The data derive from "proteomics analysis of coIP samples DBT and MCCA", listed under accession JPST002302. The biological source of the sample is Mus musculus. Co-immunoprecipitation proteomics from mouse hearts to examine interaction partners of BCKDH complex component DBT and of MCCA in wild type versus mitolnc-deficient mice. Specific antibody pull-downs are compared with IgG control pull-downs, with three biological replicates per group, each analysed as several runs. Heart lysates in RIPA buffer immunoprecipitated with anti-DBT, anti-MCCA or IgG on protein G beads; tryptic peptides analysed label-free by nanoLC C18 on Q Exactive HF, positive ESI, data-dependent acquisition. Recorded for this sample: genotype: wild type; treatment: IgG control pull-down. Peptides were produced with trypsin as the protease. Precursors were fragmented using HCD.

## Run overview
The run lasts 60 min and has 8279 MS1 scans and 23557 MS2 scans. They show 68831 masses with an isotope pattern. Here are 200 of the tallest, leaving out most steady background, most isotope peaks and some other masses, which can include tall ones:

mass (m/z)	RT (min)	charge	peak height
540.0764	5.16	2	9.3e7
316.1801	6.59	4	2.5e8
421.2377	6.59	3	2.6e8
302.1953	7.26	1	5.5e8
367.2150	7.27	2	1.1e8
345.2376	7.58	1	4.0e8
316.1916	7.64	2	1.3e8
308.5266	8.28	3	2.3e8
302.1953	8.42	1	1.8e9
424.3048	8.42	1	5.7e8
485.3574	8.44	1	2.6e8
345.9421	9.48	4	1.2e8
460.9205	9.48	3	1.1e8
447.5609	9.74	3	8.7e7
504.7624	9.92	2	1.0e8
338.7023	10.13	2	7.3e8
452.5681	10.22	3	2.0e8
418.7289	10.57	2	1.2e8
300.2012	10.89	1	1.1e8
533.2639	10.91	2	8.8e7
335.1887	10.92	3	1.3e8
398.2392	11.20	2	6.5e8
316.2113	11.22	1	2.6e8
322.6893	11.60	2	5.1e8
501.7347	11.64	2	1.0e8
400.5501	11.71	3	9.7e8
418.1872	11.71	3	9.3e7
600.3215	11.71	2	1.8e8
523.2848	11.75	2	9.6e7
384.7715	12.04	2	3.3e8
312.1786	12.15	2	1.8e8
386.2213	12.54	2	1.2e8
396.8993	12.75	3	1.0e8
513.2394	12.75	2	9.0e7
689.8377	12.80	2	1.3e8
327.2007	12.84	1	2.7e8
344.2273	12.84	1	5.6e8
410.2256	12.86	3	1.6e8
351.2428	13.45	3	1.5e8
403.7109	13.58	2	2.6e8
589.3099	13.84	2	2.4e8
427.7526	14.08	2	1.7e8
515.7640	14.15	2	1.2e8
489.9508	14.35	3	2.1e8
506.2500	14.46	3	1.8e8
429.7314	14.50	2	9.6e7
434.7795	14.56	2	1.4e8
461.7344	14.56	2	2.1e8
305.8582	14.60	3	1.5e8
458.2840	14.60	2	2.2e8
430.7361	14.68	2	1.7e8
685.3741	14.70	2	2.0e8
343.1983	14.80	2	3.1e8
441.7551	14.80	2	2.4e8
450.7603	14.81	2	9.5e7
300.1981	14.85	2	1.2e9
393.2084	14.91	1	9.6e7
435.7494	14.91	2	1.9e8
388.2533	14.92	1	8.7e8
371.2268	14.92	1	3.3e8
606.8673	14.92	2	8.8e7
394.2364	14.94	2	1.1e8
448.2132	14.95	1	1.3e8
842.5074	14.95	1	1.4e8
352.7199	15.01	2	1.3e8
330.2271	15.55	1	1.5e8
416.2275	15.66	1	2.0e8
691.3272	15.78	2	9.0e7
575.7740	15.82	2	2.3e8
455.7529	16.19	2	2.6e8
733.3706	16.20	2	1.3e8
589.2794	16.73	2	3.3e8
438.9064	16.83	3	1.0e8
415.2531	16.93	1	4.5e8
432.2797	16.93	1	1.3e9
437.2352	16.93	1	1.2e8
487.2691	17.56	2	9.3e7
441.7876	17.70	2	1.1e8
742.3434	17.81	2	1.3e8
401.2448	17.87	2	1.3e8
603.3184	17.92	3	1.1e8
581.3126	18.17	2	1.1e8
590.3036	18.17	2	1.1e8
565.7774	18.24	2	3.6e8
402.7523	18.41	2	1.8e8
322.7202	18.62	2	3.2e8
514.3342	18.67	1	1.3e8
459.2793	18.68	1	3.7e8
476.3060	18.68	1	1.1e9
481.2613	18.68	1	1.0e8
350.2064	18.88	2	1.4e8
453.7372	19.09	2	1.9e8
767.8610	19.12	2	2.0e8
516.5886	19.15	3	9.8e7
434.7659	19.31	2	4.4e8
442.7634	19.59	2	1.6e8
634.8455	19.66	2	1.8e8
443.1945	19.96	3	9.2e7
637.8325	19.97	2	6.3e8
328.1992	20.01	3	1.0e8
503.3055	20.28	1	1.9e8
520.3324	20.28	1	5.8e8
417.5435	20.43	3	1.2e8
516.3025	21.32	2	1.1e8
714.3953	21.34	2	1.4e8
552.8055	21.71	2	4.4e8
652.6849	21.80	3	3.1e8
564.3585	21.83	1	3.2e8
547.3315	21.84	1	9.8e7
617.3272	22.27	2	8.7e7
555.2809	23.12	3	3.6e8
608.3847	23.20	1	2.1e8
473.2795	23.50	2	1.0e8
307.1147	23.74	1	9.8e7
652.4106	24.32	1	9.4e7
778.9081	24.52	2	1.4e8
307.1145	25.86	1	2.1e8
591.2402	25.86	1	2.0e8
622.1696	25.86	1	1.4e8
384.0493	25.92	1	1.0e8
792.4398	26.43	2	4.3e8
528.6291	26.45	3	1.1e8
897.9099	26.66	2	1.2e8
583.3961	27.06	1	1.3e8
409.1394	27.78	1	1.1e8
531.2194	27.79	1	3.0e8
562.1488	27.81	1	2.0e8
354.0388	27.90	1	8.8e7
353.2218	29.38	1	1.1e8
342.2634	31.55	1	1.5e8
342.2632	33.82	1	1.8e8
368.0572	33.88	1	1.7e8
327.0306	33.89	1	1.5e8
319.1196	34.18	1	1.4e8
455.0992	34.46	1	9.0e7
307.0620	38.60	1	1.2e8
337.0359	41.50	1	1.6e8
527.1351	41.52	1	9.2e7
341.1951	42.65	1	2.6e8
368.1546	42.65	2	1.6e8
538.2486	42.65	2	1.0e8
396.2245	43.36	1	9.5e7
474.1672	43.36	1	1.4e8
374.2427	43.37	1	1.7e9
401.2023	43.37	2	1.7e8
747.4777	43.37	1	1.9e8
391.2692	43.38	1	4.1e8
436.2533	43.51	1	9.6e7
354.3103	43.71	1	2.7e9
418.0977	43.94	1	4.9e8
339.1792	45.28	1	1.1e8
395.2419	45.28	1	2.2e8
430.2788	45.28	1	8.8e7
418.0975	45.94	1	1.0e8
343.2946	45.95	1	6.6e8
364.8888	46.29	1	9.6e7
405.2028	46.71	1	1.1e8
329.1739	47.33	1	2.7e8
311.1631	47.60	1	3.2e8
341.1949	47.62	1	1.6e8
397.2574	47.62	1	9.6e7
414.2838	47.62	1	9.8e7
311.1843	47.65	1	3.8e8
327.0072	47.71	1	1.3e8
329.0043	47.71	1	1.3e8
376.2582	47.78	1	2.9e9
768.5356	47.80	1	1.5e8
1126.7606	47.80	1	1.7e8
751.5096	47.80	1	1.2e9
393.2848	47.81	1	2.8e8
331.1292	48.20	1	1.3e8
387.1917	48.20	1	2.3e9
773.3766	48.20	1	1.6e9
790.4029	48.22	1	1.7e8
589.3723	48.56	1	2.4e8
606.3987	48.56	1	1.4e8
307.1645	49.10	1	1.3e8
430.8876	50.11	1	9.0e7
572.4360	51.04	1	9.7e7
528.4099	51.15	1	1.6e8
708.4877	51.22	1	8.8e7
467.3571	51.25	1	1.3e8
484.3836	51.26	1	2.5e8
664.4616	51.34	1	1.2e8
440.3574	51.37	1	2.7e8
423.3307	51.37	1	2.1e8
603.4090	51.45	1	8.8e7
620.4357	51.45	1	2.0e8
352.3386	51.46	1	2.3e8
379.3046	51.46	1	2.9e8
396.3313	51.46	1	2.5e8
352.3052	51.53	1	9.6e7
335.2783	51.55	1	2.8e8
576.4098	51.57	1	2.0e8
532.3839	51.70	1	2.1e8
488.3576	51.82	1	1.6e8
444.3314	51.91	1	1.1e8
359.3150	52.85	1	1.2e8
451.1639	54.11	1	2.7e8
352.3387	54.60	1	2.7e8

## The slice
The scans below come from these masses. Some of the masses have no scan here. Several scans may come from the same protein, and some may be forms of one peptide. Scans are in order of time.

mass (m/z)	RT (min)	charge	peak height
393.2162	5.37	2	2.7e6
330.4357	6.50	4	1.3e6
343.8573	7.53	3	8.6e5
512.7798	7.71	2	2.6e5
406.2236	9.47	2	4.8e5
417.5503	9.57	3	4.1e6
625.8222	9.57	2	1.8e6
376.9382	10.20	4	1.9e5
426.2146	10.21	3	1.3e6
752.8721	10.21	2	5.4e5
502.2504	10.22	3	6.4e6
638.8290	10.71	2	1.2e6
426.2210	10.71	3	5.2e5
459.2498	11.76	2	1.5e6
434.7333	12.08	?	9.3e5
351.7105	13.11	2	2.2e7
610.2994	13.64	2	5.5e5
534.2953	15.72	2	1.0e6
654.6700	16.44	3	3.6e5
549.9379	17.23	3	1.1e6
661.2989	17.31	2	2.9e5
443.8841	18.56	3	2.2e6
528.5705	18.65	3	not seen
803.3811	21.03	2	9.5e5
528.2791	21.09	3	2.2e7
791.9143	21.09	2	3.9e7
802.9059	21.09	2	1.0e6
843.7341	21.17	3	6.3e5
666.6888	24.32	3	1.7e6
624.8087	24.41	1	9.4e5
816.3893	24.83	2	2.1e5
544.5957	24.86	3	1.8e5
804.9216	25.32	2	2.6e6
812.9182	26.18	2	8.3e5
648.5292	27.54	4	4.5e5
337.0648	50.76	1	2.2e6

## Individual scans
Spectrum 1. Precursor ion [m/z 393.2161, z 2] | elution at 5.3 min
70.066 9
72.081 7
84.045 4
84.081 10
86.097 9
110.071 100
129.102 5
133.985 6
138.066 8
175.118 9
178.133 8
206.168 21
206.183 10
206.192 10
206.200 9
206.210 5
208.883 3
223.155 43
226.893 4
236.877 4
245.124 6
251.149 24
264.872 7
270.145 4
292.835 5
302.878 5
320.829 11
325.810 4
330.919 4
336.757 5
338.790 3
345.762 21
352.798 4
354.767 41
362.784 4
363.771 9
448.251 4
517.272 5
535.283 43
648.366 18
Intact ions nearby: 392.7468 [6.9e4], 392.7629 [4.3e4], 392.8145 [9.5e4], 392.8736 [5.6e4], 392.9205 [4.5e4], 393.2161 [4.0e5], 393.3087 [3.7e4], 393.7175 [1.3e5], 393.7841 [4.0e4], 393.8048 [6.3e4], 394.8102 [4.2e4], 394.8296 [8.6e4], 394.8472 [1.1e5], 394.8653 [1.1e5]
ID: HLSSVSR [0.95]
Source protein: Cytochrome b-c1 complex subunit 1, mitochondrial (Uqcrc1, Q9CZ13)
Fragment matches:
| m/z | ion |
|---|---|
| 110.071 | H immonium |
| 223.155 | a2+ |
| 535.283 | y5+ |
| 251.149 | b2+ |
| 648.366 | y6+ |
| 175.118 | y1+ |
| 86.097 | L/I immonium |
| 72.081 | V immonium |
| 245.124 | y2-NH3+ |
| 517.272 | y5-H2O+ |
| 448.251 | y4+ |

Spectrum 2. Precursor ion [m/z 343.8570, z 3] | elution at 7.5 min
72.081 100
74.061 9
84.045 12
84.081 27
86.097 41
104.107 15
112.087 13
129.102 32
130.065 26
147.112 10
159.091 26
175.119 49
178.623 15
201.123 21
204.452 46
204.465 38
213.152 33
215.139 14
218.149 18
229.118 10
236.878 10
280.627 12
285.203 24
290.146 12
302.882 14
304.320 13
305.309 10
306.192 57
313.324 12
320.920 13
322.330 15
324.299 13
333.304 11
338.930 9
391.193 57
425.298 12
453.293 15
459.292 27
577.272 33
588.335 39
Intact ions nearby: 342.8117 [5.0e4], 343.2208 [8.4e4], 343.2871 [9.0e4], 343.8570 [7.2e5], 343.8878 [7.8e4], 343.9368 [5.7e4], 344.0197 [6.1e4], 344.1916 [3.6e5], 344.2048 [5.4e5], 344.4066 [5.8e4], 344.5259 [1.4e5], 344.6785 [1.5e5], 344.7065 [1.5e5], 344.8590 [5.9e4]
ID: RKPAWTDR [0.99]
Source protein: Inositol polyphosphate 5-phosphatase K (Inpp5k, Q8C5L6) (or a close relative)
Fragment matches:
| m/z | ion |
|---|---|
| 391.193 | y3+ |
| 175.119 | y1+ |
| 577.272 | y4+ |
| 84.081 | K-NH3 immonium |
| 159.091 | W immonium |
| 285.203 | b2+ |
| 453.293 | b4+ |
| 112.087 | R-NH3 immonium |
| 425.298 | a4+ |
| 280.627 | y4-NH3++ |
| 290.146 | y2+ |
| 74.061 | T immonium |

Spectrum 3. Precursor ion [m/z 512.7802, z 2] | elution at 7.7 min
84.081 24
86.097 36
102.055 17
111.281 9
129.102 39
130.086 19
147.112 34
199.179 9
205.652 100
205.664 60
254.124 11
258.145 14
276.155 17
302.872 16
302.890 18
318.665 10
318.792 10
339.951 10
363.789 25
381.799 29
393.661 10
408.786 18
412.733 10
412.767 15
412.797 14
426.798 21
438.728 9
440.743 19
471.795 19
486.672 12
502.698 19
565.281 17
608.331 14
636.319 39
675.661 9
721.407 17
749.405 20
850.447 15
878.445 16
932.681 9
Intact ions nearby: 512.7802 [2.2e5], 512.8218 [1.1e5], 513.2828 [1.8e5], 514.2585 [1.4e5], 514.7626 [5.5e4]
ID: not identified

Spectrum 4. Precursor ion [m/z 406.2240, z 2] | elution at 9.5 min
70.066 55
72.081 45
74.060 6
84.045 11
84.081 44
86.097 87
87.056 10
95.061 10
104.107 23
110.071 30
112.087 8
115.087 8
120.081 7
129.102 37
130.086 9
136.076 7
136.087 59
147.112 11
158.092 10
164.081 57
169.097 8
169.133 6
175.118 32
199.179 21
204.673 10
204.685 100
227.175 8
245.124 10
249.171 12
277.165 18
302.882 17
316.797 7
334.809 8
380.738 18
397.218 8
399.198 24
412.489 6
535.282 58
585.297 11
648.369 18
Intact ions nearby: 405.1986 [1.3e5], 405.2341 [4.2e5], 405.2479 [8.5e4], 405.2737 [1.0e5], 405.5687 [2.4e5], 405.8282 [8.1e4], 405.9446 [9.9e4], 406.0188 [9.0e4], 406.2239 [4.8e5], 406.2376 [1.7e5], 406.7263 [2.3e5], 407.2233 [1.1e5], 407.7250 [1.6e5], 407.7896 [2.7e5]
Compared with scan 1, this peptide measures about 26.02 Da heavier. Recurring here: scan 1's y1+, y5+ and y6+. Shifted by that mass: scan 1's b2+ to 277.165.
ID: [+26.0157]-HLSSVSR [0.80]
Source protein: Cytochrome b-c1 complex subunit 1, mitochondrial (Uqcrc1, Q9CZ13), if the peptide is right
Fragment matches:
| m/z | ion |
|---|---|
| 86.097 | L/I immonium |
| 136.087 | a1+ |
| 535.282 | y5+ |
| 164.081 | b1+ |
| 72.081 | V immonium |
| 175.118 | y1+ |
| 110.071 | H immonium |
| 277.165 | b2+ |
| 648.369 | y6+ |
| 249.171 | a2+ |
| 245.124 | y2-NH3+ |
| 158.092 | y1-NH3+ |
| 112.087 | R-NH3 immonium |
| 397.218 | precursor-H2O++ |

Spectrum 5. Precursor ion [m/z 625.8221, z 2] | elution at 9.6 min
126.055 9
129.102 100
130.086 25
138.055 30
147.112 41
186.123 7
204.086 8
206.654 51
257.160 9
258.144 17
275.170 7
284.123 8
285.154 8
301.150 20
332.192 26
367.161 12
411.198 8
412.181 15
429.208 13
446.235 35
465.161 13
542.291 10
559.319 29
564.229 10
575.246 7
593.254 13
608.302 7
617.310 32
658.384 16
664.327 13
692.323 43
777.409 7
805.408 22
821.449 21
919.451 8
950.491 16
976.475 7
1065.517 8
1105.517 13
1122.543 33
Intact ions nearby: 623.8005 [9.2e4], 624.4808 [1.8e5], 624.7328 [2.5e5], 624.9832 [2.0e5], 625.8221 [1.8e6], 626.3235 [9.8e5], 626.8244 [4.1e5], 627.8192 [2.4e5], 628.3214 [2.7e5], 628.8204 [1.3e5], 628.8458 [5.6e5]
ID: KGDEYVINGQK [0.99]
Source protein: Medium-chain specific acyl-CoA dehydrogenase, mitochondrial (Acadm, P45952)
Fragment matches:
| m/z | ion |
|---|---|
| 129.102 | y1-H2O+ |
| 692.323 | b6+ |
| 147.112 | y1+ |
| 446.235 | y4+ |
| 1122.543 | y10+ |
| 617.310 | precursor-NH3++ |
| 559.319 | y5+ |
| 332.192 | y3+ |
| 130.086 | y1-NH3+ |
| 805.408 | b7+ |
| 821.449 | y7+ |
| 301.150 | b3+ |
| 258.144 | y2-NH3+ |
| 658.384 | y6+ |
| 950.491 | y8+ |
| 412.181 | b4-H2O+ |
| 664.327 | a6+ |
| 1105.517 | y10-NH3+ |
| 465.161 | int. GDEY |
| 429.208 | y4-NH3+ |
| 593.254 | b5+ |
| 542.291 | y5-NH3+ |
| 257.160 | y2-H2O+ |
| 284.123 | b3-NH3+ |
| 919.451 | b8+ |
| 1065.517 | y9+ |
| 285.154 | int. ING |
| 976.475 | b9+ |
| 186.123 | b2+ |
| 275.170 | y2+ |
| 575.246 | b5-H2O+ |
| 777.409 | a7+ |

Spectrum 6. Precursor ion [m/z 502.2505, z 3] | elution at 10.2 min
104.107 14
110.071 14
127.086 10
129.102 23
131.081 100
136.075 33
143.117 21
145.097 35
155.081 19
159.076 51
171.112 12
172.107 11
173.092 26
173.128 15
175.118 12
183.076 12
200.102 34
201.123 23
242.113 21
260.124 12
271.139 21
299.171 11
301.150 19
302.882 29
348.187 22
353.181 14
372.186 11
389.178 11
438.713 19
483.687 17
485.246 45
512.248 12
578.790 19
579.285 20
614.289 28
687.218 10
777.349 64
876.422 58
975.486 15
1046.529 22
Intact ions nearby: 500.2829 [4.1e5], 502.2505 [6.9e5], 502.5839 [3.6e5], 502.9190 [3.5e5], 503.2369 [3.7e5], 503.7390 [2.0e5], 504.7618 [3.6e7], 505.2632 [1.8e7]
ID: SATAQAVVYEHGSGK [0.99]
Source protein: Small ribosomal subunit protein uS9m (Mrps9, Q9D7N3)
Fragment matches:
| m/z | ion |
|---|---|
| 131.081 | a2+ |
| 777.349 | y7+ |
| 876.422 | y8+ |
| 159.076 | b2+ |
| 485.246 | y5+ |
| 145.097 | int. AT-CO |
| 200.102 | int. AQ |
| 136.075 | Y immonium |
| 614.289 | y6+ |
| 173.092 | int. AT |
| 129.102 | y1-H2O+ |
| 1046.529 | y10+ |
| 348.187 | y4+ |
| 242.113 | b3-H2O+ |
| 271.139 | int. AQA |
| 143.117 | int. AV-CO |
| 579.285 | b11++ |
| 155.081 | int. AT-H2O |
| 438.713 | y8++ |
| 578.790 | y11-H2O++ |
| 301.150 | int. TAQ |
| 975.486 | y9+ |
| 110.071 | H immonium |
| 171.112 | int. AV |
| 512.248 | b6-H2O+ |
| 260.124 | b3+ |
| 372.186 | int. ATAQ |
| 389.178 | y7++ |
| 299.171 | int. QAV |
| 172.107 | int. AQ-CO |

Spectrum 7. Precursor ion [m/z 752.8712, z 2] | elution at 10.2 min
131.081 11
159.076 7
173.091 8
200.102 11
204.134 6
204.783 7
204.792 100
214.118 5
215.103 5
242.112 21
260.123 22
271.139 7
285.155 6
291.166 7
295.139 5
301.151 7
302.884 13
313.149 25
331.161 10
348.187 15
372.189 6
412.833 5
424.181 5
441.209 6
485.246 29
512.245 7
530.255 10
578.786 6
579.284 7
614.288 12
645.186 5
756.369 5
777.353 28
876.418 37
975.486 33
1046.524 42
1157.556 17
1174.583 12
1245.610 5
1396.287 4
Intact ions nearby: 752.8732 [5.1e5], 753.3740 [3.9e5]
Same neutral mass as scan 6, in a different charge state and at about the same time. Shared peaks include scan 6's b11++, y4+, y5+, y6+, y7+, y8+, y9+ and y10+.
ID: SATAQAVVYEHGSGK [0.99]
Source protein: Small ribosomal subunit protein uS9m (Mrps9, Q9D7N3)
Fragment matches:
| m/z | ion |
|---|---|
| 1046.524 | y10+ |
| 876.418 | y8+ |
| 975.486 | y9+ |
| 485.246 | y5+ |
| 777.353 | y7+ |
| 313.149 | b4-H2O+ |
| 260.123 | b3+ |
| 242.112 | b3-H2O+ |
| 1157.556 | b11+ |
| 348.187 | y4+ |
| 614.288 | y6+ |
| 1174.583 | y11+ |
| 131.081 | a2+ |
| 200.102 | int. AQ |
| 331.161 | b4+ |
| 530.255 | b6+ |
| 173.091 | int. AT |
| 159.076 | b2+ |
| 301.151 | int. TAQ |
| 512.245 | b6-H2O+ |
| 579.284 | b11++ |
| 291.166 | y3+ |
| 271.139 | int. AQA |
| 578.786 | y11-H2O++ |
| 441.209 | b5-H2O+ |
| 204.134 | y2+ |
| 372.189 | int. ATAQ |
| 1245.610 | y12+ |

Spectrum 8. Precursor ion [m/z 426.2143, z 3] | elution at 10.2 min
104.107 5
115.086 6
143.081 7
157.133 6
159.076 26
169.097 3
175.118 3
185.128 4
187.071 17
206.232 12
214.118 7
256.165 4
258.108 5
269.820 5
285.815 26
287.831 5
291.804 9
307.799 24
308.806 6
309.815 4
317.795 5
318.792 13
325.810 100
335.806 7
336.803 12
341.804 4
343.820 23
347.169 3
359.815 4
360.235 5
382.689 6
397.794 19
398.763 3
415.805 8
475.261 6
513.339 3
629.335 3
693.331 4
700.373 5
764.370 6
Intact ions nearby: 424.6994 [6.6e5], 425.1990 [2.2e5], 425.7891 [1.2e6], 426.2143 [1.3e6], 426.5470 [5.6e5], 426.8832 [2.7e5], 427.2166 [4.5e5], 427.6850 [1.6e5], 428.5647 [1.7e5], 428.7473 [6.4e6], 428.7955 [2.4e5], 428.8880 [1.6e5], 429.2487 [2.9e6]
ID: DAAAALAAM[+15.9949]N[+0.9840]GRK [0.95]
Source protein: Nucleolysin TIAR (Tial1, P70318)
Fragment matches:
| m/z | ion |
|---|---|
| 159.076 | a2+ |
| 187.071 | b2+ |
| 764.370 | y7+ |
| 382.689 | y7++ |
| 475.261 | y4+ |
| 700.373 | y7-CH4SO+ |
| 258.108 | b3+ |
| 360.235 | y3+ |
| 693.331 | y6+ |
| 629.335 | y6-CH4SO+ |
| 347.169 | y6++ |

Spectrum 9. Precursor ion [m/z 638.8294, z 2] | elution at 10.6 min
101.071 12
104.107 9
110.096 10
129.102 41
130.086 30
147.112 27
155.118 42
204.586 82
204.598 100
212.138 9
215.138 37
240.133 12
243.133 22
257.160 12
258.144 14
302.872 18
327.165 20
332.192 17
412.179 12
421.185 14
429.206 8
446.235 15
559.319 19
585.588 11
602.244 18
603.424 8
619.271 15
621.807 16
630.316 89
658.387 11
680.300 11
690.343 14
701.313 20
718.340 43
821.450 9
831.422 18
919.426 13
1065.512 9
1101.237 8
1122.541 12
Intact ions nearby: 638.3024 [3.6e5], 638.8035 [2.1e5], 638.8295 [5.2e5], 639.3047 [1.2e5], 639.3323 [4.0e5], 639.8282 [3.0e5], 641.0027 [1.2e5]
Relative to scan 5, this peptide measures about 26.01 Da heavier. The peaks in common include scan 5's y1+, y3+, y4+, y5+, y6+, y7+, y9+ and y10+. Moved by the same mass: scan 5's b2+ to 212.138, b3+ to 327.165, b5+ to 619.271, b6+ to 718.340, b7+ to 831.422.
ID: [+26.0157]-KGDEYVINGQK [0.90]
Source protein: Medium-chain specific acyl-CoA dehydrogenase, mitochondrial (Acadm, P45952)
Fragment matches:
| m/z | ion |
|---|---|
| 630.316 | precursor-NH3++ |
| 718.340 | b6+ |
| 155.118 | b1+ |
| 129.102 | y1-H2O+ |
| 130.086 | y1-NH3+ |
| 147.112 | y1+ |
| 701.313 | b6-NH3+ |
| 327.165 | b3+ |
| 559.319 | y5+ |
| 831.422 | b7+ |
| 602.244 | b5-NH3+ |
| 332.192 | y3+ |
| 446.235 | y4+ |
| 619.271 | b5+ |
| 690.343 | a6+ |
| 258.144 | y2-NH3+ |
| 257.160 | y2-H2O+ |
| 1122.541 | y10+ |
| 101.071 | Q immonium |
| 658.387 | y6+ |
| 212.138 | b2+ |
| 821.450 | y7+ |
| 1065.512 | y9+ |
| 429.206 | y4-NH3+ |

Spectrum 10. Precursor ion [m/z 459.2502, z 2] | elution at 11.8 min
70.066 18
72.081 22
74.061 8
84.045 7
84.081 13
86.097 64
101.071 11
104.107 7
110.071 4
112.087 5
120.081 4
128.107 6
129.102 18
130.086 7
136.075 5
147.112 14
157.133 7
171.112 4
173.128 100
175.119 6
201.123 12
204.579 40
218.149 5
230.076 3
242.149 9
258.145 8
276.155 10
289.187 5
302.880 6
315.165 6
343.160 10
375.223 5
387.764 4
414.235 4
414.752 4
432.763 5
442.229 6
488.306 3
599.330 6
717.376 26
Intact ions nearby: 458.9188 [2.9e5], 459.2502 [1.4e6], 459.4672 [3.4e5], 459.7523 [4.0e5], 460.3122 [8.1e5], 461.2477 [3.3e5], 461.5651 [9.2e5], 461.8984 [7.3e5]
ID: TVGGDLVEK [0.99]
Source protein: Phenylalanine--tRNA ligase, mitochondrial (Fars2, Q99M01)
Fragment matches:
| m/z | ion |
|---|---|
| 173.128 | a2+ |
| 86.097 | L/I immonium |
| 717.376 | y7+ |
| 72.081 | V immonium |
| 129.102 | y1-H2O+ |
| 147.112 | y1+ |
| 84.081 | K-NH3 immonium |
| 201.123 | b2+ |
| 343.160 | int. GGDL |
| 276.155 | y2+ |
| 258.145 | b3+ |
| 74.061 | a1+ |
| 84.045 | E-H2O immonium |
| 130.086 | y1-NH3+ |
| 315.165 | b4+ |
| 375.223 | y3+ |
| 230.076 | int. GGD |
| 488.306 | y4+ |

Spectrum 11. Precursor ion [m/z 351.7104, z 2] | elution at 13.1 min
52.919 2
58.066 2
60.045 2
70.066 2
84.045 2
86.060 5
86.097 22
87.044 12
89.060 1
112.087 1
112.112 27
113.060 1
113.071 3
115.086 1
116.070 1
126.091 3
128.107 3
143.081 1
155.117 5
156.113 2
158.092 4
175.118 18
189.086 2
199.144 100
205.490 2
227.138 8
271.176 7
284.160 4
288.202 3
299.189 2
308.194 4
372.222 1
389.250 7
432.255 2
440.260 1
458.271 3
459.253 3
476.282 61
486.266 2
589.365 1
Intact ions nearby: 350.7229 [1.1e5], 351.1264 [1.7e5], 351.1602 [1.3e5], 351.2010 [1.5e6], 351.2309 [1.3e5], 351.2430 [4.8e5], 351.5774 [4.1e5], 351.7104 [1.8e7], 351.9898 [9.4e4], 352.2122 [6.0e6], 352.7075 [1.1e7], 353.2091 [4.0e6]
ID: [+26.0157]-SLSGGKK [0.80]
Source protein: Zinc finger protein 512B (Zfp512b, B7ZCR6), if the peptide is right
Fragment matches:
| m/z | ion |
|---|---|
| 199.144 | a2+ |
| 476.282 | y5+ |
| 86.097 | L/I immonium |
| 227.138 | b2+ |
| 389.250 | y4+ |
| 86.060 | a1+ |
| 458.271 | y5-H2O+ |
| 459.253 | y5-NH3+ |
| 60.045 | S immonium |
| 589.365 | y6+ |
| 372.222 | y4-NH3+ |

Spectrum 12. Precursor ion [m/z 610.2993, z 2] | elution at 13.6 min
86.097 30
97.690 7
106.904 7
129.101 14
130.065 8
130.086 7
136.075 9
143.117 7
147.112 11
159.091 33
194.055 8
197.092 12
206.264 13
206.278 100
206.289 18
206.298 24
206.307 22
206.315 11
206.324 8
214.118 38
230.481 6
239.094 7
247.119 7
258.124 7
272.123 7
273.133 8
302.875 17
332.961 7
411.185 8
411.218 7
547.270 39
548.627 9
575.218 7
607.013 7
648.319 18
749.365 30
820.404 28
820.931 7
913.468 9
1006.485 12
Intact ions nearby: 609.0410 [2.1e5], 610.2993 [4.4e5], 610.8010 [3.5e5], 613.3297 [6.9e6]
ID: VNWATTPSSQ[+0.9840]K [0.95]
Source protein: Nucleolysin TIAR (Tial1, P70318) (or a close relative)
Fragment matches:
| m/z | ion |
|---|---|
| 547.270 | y5+ |
| 214.118 | b2+ |
| 159.091 | W immonium |
| 749.365 | y7+ |
| 820.404 | y8+ |
| 648.319 | y6+ |
| 129.101 | y1-H2O+ |
| 197.092 | b2-NH3+ |
| 1006.485 | y9+ |
| 147.112 | y1+ |
| 272.123 | int. PSS |
| 130.086 | y1-NH3+ |

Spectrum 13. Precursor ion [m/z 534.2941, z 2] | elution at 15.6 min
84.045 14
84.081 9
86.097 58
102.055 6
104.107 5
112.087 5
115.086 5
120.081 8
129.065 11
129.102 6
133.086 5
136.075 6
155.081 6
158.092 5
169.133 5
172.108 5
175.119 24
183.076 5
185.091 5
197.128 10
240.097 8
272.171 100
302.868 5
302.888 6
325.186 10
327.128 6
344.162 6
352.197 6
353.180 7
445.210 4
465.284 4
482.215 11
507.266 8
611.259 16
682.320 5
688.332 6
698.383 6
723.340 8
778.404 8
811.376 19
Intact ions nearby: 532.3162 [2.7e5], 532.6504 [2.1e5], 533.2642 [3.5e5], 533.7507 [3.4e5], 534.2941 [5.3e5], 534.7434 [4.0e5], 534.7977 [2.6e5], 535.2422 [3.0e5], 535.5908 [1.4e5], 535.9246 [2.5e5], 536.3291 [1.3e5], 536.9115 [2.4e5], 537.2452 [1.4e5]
ID: QAGLLTPDPR [0.90]
Source protein: Small ribosomal subunit protein uS9m (Mrps9, Q9D7N3)
Fragment matches:
| m/z | ion |
|---|---|
| 272.171 | y2+ |
| 86.097 | L/I immonium |
| 175.119 | y1+ |
| 84.045 | Q-NH3 immonium |
| 129.065 | int. AG |
| 240.097 | b3-NH3+ |
| 778.404 | b8-H2O+ |
| 353.180 | b4-NH3+ |
| 698.383 | y6+ |
| 352.197 | b4-H2O+ |
| 172.108 | a2+ |
| 112.087 | R-NH3 immonium |
| 183.076 | b2-NH3+ |
| 158.092 | y1-NH3+ |
| 465.284 | b5-H2O+ |

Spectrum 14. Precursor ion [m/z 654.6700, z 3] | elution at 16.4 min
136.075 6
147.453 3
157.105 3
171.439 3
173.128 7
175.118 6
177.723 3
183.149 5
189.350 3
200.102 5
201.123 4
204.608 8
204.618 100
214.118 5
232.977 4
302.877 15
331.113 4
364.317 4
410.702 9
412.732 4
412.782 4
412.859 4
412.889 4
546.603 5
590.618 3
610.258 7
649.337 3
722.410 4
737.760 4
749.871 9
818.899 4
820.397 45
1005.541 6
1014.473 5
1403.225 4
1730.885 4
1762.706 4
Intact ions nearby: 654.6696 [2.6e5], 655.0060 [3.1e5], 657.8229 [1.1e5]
ID: VNIHGGAVSLGHPIGM[+31.9898]SGAR [0.35]
Source protein: Acetyl-CoA acetyltransferase, mitochondrial (Acat1, Q8QZT1), if the peptide is right
Fragment matches:
| m/z | ion |
|---|---|
| 820.397 | y8+ |
| 410.702 | y8++ |
| 749.871 | y16++ |
| 610.258 | y6+ |
| 175.118 | y1+ |
| 1005.541 | b11+ |
| 214.118 | b2+ |
| 1014.473 | y10+ |
| 649.337 | b7+ |

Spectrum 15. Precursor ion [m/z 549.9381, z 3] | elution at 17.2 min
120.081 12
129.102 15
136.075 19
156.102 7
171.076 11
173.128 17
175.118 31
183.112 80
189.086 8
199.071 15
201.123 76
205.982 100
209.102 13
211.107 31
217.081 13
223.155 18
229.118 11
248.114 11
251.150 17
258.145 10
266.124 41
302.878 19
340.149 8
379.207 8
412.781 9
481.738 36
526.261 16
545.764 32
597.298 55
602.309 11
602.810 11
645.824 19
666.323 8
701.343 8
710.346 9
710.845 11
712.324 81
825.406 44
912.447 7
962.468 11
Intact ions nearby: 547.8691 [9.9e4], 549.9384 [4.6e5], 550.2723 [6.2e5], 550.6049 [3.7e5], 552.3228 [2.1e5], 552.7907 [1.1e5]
ID: EVESIGAHLN[+0.9840]AYSTR [0.99]
Source protein: Cytochrome b-c1 complex subunit 1, mitochondrial (Uqcrc1, Q9CZ13)
Fragment matches:
| m/z | ion |
|---|---|
| 712.324 | y6+ |
| 201.123 | a2+ |
| 597.298 | y5+ |
| 825.406 | y7+ |
| 266.124 | int. GAH |
| 481.738 | y8++ |
| 545.764 | y10++ |
| 211.107 | b2-H2O+ |
| 175.118 | y1+ |
| 645.824 | y12++ |
| 136.075 | Y immonium |
| 223.155 | int. HL-CO |
| 251.150 | int. HL |
| 526.261 | y4+ |
| 199.071 | int. ES-H2O |
| 209.102 | int. AH |
| 217.081 | int. ES |
| 602.810 | y11++ 13C |
| 962.468 | y8+ |
| 602.309 | y11++ |
| 229.118 | b2+ |
| 710.845 | y13++ 13C |
| 171.076 | int. ST-H2O |
| 258.145 | int. SIG |
| 710.346 | y13++ |
| 189.086 | int. ST |
| 340.149 | b3-H2O+ |
| 701.343 | y13-H2O++ |
| 379.207 | int. IGAH |

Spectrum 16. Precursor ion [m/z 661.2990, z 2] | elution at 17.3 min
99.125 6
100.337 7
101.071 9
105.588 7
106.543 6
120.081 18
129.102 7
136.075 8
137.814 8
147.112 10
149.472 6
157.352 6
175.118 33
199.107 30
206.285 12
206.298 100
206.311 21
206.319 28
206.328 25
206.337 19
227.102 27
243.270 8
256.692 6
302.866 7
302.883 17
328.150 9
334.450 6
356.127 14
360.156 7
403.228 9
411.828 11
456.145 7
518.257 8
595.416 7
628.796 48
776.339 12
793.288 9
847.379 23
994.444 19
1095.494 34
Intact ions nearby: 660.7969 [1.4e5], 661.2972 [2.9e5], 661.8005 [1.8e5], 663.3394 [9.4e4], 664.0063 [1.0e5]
ID: PETFAEEDIDR [0.99]
Source protein: Small ribosomal subunit protein uS9m (Mrps9, Q9D7N3)
Fragment matches:
| m/z | ion |
|---|---|
| 1095.494 | y9+ |
| 175.118 | y1+ |
| 199.107 | a2+ |
| 227.102 | b2+ |
| 847.379 | y7+ |
| 994.444 | y8+ |
| 120.081 | F immonium |
| 776.339 | y6+ |
| 328.150 | b3+ |
| 403.228 | y3+ |
| 518.257 | y4+ |

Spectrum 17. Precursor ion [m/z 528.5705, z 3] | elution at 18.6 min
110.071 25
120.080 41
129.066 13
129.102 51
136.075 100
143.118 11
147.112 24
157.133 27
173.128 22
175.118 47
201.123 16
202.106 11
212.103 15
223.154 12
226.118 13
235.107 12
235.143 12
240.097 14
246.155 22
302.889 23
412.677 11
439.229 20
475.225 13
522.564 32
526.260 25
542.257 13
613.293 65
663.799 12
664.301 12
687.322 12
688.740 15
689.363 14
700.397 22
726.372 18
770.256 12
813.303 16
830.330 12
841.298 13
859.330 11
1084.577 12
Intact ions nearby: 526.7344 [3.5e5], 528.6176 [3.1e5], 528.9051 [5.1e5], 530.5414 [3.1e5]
ID: QEQDTYALSSYTR plus a sodium ion in place of a proton (+21.982 Da), site not determined [0.90]
Source protein: Acetyl-CoA acetyltransferase, mitochondrial (Acat1, Q8QZT1)
Fragment matches:
| m/z | ion |
|---|---|
| 136.075 | Y immonium |
| 613.293 | y5+ |
| 175.118 | y1+ |
| 522.564 | precursor-H2O+++ |
| 526.260 | y4+ |
| 173.128 | int. LS-CO |
| 439.229 | y3+ |
| 726.372 | y6+ |
| 201.123 | int. LS |
| 240.097 | b2-H2O+ |
| 841.298 | b7-NH3+ |
| 664.301 | y11++ 13C |
| 235.107 | int. YA |
| 663.799 | y11++ |
| 770.256 | b6-NH3+ |

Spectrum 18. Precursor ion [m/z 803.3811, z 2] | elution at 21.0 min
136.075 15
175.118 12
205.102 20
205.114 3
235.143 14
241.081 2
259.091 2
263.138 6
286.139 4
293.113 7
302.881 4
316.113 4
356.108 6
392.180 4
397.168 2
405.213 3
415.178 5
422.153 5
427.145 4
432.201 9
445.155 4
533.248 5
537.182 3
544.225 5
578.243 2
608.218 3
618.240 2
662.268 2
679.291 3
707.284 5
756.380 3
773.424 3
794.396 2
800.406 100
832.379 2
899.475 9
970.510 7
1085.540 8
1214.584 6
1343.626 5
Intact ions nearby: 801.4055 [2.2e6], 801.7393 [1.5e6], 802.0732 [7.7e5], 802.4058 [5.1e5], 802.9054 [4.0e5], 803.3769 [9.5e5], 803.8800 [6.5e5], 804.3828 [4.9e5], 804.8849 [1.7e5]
ID: VYEEDAVPGLTPC[+57.0215]R [0.99]
Source protein: Cytochrome b-c1 complex subunit 1, mitochondrial (Uqcrc1, Q9CZ13)
Fragment matches:
| m/z | ion |
|---|---|
| 800.406 | y7+ |
| 136.075 | Y immonium |
| 235.143 | a2+ |
| 175.118 | y1+ |
| 899.475 | y8+ |
| 432.201 | y3+ |
| 1085.540 | y10+ |
| 970.510 | y9+ |
| 293.113 | int. YE |
| 263.138 | b2+ |
| 1214.584 | y11+ |
| 422.153 | int. YEE |
| 415.178 | y3-NH3+ |
| 1343.626 | y12+ |
| 707.284 | b6+ |
| 533.248 | y4+ |
| 286.139 | int. DAV |
| 316.113 | int. EDA |
| 445.155 | int. EEDA |
| 392.180 | b3+ |
| 679.291 | a6+ |
| 537.182 | int. YEED |
| 241.081 | int. EE-H2O |
| 259.091 | int. EE |
| 618.240 | b5-H2O+ |

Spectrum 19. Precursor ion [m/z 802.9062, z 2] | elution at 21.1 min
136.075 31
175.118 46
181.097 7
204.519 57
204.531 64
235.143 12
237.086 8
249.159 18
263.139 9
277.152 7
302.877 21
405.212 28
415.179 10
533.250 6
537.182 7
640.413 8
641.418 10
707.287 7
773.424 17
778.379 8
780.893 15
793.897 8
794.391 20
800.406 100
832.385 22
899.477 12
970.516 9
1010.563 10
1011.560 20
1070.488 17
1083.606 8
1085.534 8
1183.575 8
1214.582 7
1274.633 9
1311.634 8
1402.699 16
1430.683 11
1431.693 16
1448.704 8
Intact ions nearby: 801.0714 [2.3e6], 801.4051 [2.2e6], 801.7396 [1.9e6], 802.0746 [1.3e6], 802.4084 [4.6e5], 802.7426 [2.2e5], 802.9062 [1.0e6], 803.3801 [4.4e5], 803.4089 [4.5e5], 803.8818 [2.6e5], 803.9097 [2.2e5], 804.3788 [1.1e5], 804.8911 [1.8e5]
ID: IYQIYEGTAQIQR, carrying a sodium ion in place of a proton (+21.982 Da) at an undetermined site [0.35]
Source protein: Medium-chain specific acyl-CoA dehydrogenase, mitochondrial (Acadm, P45952), if the peptide is right
Fragment matches:
| m/z | ion |
|---|---|
| 175.118 | y1+ |
| 136.075 | Y immonium |
| 405.212 | b3+ |
| 832.385 | b6+ |
| 794.391 | precursor-NH3++ |
| 249.159 | a2+ |
| 1070.488 | y9-NH3+ |
| 773.424 | y7+ |
| 1402.699 | a12+ |
| 1431.693 | b12+ 13C |
| 1430.683 | b12+ |
| 1183.575 | y10-NH3+ |
| 793.897 | precursor-H2O++ |
| 1311.634 | y11-NH3+ |
| 277.152 | b2+ |

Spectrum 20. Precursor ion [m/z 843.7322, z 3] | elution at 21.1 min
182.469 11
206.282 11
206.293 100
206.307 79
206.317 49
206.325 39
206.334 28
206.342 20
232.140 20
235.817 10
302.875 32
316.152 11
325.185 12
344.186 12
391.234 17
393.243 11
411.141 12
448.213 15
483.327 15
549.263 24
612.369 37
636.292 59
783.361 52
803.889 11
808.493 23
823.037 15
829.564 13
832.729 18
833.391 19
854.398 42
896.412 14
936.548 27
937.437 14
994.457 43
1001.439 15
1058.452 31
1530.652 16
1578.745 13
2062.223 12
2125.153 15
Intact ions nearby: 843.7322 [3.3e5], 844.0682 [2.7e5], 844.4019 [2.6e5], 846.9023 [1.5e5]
ID: KQLIEPVQYDEQGM[+15.9949]AFSTSEGR [0.99]
Source protein: Small ribosomal subunit protein uS9m (Mrps9, Q9D7N3)
Fragment matches:
| m/z | ion |
|---|---|
| 636.292 | y6+ |
| 783.361 | y7+ |
| 994.457 | y10-CH4SO+ |
| 854.398 | y8+ |
| 612.369 | b5+ |
| 1058.452 | y10+ |
| 936.548 | b8+ |
| 549.263 | y5+ |
| 808.493 | b7+ |
| 232.140 | y2+ |
| 483.327 | b4+ |
| 448.213 | y4+ |
| 1001.439 | y9+ |
| 937.437 | y9-CH4SO+ |
| 325.185 | int. PVQ |

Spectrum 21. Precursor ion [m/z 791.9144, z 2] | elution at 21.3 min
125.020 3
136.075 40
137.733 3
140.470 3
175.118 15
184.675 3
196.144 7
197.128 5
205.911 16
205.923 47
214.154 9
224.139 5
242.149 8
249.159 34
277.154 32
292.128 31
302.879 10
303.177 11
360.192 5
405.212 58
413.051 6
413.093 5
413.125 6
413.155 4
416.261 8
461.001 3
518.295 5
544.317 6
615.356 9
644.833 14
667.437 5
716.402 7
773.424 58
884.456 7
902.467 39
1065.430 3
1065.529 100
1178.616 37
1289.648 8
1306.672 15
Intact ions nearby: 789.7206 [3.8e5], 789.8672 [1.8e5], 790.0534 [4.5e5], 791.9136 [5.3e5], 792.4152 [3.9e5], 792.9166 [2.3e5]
ID: IYQIYEGTAQIQR [0.99]
Source protein: Medium-chain specific acyl-CoA dehydrogenase, mitochondrial (Acadm, P45952)
Fragment matches:
| m/z | ion |
|---|---|
| 1065.529 | y9+ |
| 405.212 | b3+ |
| 773.424 | y7+ |
| 136.075 | Y immonium |
| 902.467 | y8+ |
| 1178.616 | y10+ |
| 249.159 | a2+ |
| 277.154 | b2+ |
| 292.128 | int. YQ |
| 175.118 | y1+ |
| 1306.672 | y11+ |
| 644.833 | y11-H2O++ |
| 303.177 | y2+ |
| 214.154 | int. QI-CO |
| 615.356 | y5+ |
| 242.149 | int. QI |
| 416.261 | y3+ |
| 1289.648 | y11-NH3+ |
| 884.456 | y8-H2O+ |
| 716.402 | y6+ |
| 544.317 | y4+ |
| 518.295 | b4+ |

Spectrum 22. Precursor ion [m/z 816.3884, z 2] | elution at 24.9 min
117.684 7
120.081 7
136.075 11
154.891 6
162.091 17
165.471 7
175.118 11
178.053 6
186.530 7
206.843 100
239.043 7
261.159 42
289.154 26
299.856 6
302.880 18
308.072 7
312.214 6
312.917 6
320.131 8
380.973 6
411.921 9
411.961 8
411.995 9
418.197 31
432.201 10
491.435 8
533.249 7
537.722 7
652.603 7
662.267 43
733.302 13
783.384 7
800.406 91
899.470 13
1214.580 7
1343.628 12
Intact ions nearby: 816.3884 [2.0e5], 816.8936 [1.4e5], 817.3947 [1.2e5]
Against scan 18, the neutral mass is about 26.01 Da heavier. The peaks in common include that scan's y1+, y3+, y4+, y7+, y8+, y11+ and y12+. Shifted by that mass: that scan's b2+ to 289.154, b3+ to 418.197, b6+ to 733.302.
ID: [+26.0157]-VYEEDAVPGLTPC[+57.0215]R [0.90]
Source protein: Cytochrome b-c1 complex subunit 1, mitochondrial (Uqcrc1, Q9CZ13)
Fragment matches:
| m/z | ion |
|---|---|
| 800.406 | y7+ |
| 662.267 | b5+ |
| 261.159 | a2+ |
| 418.197 | b3+ |
| 289.154 | b2+ |
| 733.302 | b6+ |
| 899.470 | y8+ |
| 1343.628 | y12+ |
| 136.075 | Y immonium |
| 175.118 | y1+ |
| 432.201 | y3+ |
| 783.384 | y7-NH3+ |
| 533.249 | y4+ |
| 1214.580 | y11+ |

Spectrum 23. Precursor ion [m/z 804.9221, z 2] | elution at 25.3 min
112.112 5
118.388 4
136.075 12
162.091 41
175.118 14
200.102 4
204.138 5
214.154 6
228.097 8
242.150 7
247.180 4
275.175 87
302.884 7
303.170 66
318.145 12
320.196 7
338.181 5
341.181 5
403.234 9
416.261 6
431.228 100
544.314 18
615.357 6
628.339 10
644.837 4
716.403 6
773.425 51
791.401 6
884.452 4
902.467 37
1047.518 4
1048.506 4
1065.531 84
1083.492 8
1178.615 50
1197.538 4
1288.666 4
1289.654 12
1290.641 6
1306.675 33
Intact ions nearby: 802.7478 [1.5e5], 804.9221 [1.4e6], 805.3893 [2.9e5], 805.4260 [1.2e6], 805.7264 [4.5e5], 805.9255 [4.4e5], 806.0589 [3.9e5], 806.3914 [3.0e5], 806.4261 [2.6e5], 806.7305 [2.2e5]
Against scan 21, this peptide measures about 26.02 Da heavier. The peaks in common include that scan's y1+, y3+, y5+, y6+, y7+, y8+ and y10+. Moved by the same mass: scan 21's b2+ to 303.170, b3+ to 431.228, b4+ to 544.314.
ID: [+26.0157]-IYQIYEGTAQIQR [0.80]
Source protein: Medium-chain specific acyl-CoA dehydrogenase, mitochondrial (Acadm, P45952), if the peptide is right
Fragment matches:
| m/z | ion |
|---|---|
| 431.228 | b3+ |
| 275.175 | a2+ |
| 1065.531 | b9+ |
| 303.170 | b2+ |
| 773.425 | y7+ |
| 1178.615 | y10+ |
| 902.467 | y8+ |
| 1306.675 | b11+ |
| 544.314 | b4+ |
| 175.118 | y1+ |
| 136.075 | Y immonium |
| 403.234 | a3+ |
| 242.150 | int. QI |
| 214.154 | int. QI-CO |
| 615.357 | y5+ |
| 716.403 | y6+ |
| 416.261 | y3+ |
| 112.112 | a1+ |
| 644.837 | y11-H2O++ |
| 1288.666 | b11-H2O+ |
| 1047.518 | b9-H2O+ |
| 884.452 | y8-H2O+ |
| 1048.506 | b9-NH3+ |
| 200.102 | int. AQ |

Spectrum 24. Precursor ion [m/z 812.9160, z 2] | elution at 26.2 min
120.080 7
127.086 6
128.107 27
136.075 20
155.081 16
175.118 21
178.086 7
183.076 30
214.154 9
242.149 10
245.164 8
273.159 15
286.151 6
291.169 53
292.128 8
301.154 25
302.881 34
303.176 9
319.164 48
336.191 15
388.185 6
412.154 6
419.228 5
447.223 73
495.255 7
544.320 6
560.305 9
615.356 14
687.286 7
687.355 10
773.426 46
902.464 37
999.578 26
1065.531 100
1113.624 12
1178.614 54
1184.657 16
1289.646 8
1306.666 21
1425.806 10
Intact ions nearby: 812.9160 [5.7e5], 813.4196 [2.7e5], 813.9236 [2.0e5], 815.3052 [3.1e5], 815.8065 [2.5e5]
Compared with scan 21, the neutral mass is about 42.00 Da heavier. Shared peaks include that scan's y2+, y4+, y5+, y7+, y8+, y9+, y10+ and y11+. Shifted by that mass: that scan's b2+ to 319.164, b3+ to 447.223, b4+ to 560.305.
ID: [+42.0106]-IYQIYEGTAQIQR [0.80]
Source protein: Medium-chain specific acyl-CoA dehydrogenase, mitochondrial (Acadm, P45952), if the peptide is right
Fragment matches:
| m/z | ion |
|---|---|
| 1065.531 | y9+ |
| 447.223 | b3+ |
| 1178.614 | y10+ |
| 291.169 | a2+ |
| 319.164 | b2+ |
| 773.426 | y7+ |
| 902.464 | y8+ |
| 128.107 | a1+ |
| 301.154 | b2-H2O+ |
| 1306.666 | y11+ |
| 175.118 | y1+ |
| 136.075 | Y immonium |
| 615.356 | y5+ |
| 242.149 | int. QI |
| 214.154 | int. QI-CO |
| 303.176 | y2+ |
| 560.305 | b4+ |
| 1289.646 | y11-NH3+ |
| 292.128 | int. YQ |
| 286.151 | y2-NH3+ |
| 544.320 | y4+ |
| 419.228 | a3+ |

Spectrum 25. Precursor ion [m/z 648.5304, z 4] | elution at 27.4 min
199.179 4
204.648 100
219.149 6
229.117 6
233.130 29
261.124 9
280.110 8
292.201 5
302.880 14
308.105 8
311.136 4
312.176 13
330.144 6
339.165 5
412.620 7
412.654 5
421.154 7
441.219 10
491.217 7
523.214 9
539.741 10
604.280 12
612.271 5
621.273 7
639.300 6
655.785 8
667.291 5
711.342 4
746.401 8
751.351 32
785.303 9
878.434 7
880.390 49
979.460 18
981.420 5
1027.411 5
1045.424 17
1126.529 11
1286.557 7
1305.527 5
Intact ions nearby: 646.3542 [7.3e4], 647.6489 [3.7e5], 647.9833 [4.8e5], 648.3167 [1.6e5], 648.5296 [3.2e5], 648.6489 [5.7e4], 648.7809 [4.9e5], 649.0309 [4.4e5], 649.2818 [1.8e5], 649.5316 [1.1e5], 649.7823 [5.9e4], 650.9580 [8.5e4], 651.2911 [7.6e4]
ID: M[+15.9949]ITEHTSNDPYC[+57.0215]FVEFYEHR [0.99]
Source protein: a variant or close relative of Nucleolysin TIAR (Tial1, P70318)
Fragment matches:
| m/z | ion |
|---|---|
| 880.390 | y6+ |
| 751.351 | y5+ |
| 233.130 | a2+ |
| 979.460 | y7+ |
| 1045.424 | b9+ |
| 312.176 | y2+ |
| 604.280 | y4+ |
| 1126.529 | y8+ |
| 441.219 | y3+ |
| 261.124 | b2+ |
| 523.214 | b9++ |
| 280.110 | int. C[+57.0215]F-CO |
| 308.105 | int. C[+57.0215]F |
| 491.217 | b4+ |
| 1286.557 | y9+ |
| 421.154 | int. PYC[+57.0215] |
| 229.117 | int. VE |
| 1027.411 | b9-H2O+ |
| 981.420 | b9-CH4SO+ |
| 1305.527 | b11+ |
| 667.291 | int. PYC[+57.0215]FV |
| 311.136 | int. FY |

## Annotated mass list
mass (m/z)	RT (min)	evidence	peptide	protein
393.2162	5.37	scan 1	HLSSVSR	Uqcrc1
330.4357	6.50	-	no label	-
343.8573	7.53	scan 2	RKPAWTDR	Inpp5k (or a close relative)
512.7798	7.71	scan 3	no label	-
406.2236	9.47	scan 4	[+26.0157]-HLSSVSR (uncertain)	Uqcrc1, if the peptide is right
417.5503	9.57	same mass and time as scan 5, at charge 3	KGDEYVINGQK	Acadm
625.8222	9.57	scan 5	KGDEYVINGQK	Acadm
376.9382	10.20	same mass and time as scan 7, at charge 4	SATAQAVVYEHGSGK	Mrps9
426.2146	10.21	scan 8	DAAAALAAM[+15.9949]N[+0.9840]GRK	Tial1
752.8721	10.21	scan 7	SATAQAVVYEHGSGK	Mrps9
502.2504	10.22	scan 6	SATAQAVVYEHGSGK	Mrps9
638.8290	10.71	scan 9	[+26.0157]-KGDEYVINGQK	Acadm
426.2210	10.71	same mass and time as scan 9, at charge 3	[+26.0157]-KGDEYVINGQK	Acadm
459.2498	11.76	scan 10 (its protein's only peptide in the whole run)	TVGGDLVEK	Fars2 (rests on one peptide)
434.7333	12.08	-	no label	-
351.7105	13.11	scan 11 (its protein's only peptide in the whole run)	[+26.0157]-SLSGGKK (uncertain)	Zfp512b, if the peptide is right (rests on one peptide)
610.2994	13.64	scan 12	VNWATTPSSQ[+0.9840]K	Tial1 (or a close relative)
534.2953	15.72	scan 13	QAGLLTPDPR	Mrps9
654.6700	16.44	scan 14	VNIHGGAVSLGHPIGM[+31.9898]SGAR (only a guess)	Acat1, if the peptide is right
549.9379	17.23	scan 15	EVESIGAHLN[+0.9840]AYSTR	Uqcrc1
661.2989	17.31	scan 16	PETFAEEDIDR	Mrps9
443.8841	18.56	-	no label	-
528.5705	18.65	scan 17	QEQDTYALSSYTR and a sodium ion in place of a proton (+21.982 Da), position not fixed by the fragments	Acat1
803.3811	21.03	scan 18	VYEEDAVPGLTPC[+57.0215]R	Uqcrc1
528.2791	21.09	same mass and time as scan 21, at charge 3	IYQIYEGTAQIQR	Acadm
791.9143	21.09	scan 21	IYQIYEGTAQIQR	Acadm
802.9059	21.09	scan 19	IYQIYEGTAQIQR and a sodium ion in place of a proton (+21.982 Da), position not fixed by the fragments (only a guess)	Acadm, if the peptide is right
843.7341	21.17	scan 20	KQLIEPVQYDEQGM[+15.9949]AFSTSEGR	Mrps9
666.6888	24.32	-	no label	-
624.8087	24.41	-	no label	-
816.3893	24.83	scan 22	[+26.0157]-VYEEDAVPGLTPC[+57.0215]R	Uqcrc1
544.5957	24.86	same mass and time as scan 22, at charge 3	[+26.0157]-VYEEDAVPGLTPC[+57.0215]R	Uqcrc1
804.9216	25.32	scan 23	[+26.0157]-IYQIYEGTAQIQR (uncertain)	Acadm, if the peptide is right
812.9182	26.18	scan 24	[+42.0106]-IYQIYEGTAQIQR (uncertain)	Acadm, if the peptide is right
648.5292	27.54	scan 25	M[+15.9949]ITEHTSNDPYC[+57.0215]FVEFYEHR	a variant or close relative of Tial1
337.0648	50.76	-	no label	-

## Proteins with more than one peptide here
- Scans 1, 15, 18 and 22: 3 peptides of Cytochrome b-c1 complex subunit 1, mitochondrial (Uqcrc1, Q9CZ13). These scans cover residues 112-126 and 249-269 of its 480 residues. Scan 4 may belong here too.
- Scans 5, 9 and 21: 2 peptides of Medium-chain specific acyl-CoA dehydrogenase, mitochondrial (Acadm, P45952). These scans cover residues 179-189 and 396-408 of its 421 residues. Scans 19, 23 and 24 may belong here too.
- Scans 6, 7, 13, 16 and 20: 4 peptides of Small ribosomal subunit protein uS9m (Mrps9, Q9D7N3). These scans cover residues 96-106, 248-269, 272-286 and 360-369 of its 390 residues.
- Scans 8, 12 and 25: 3 peptides of Nucleolysin TIAR (Tial1, P70318) or of its close relatives.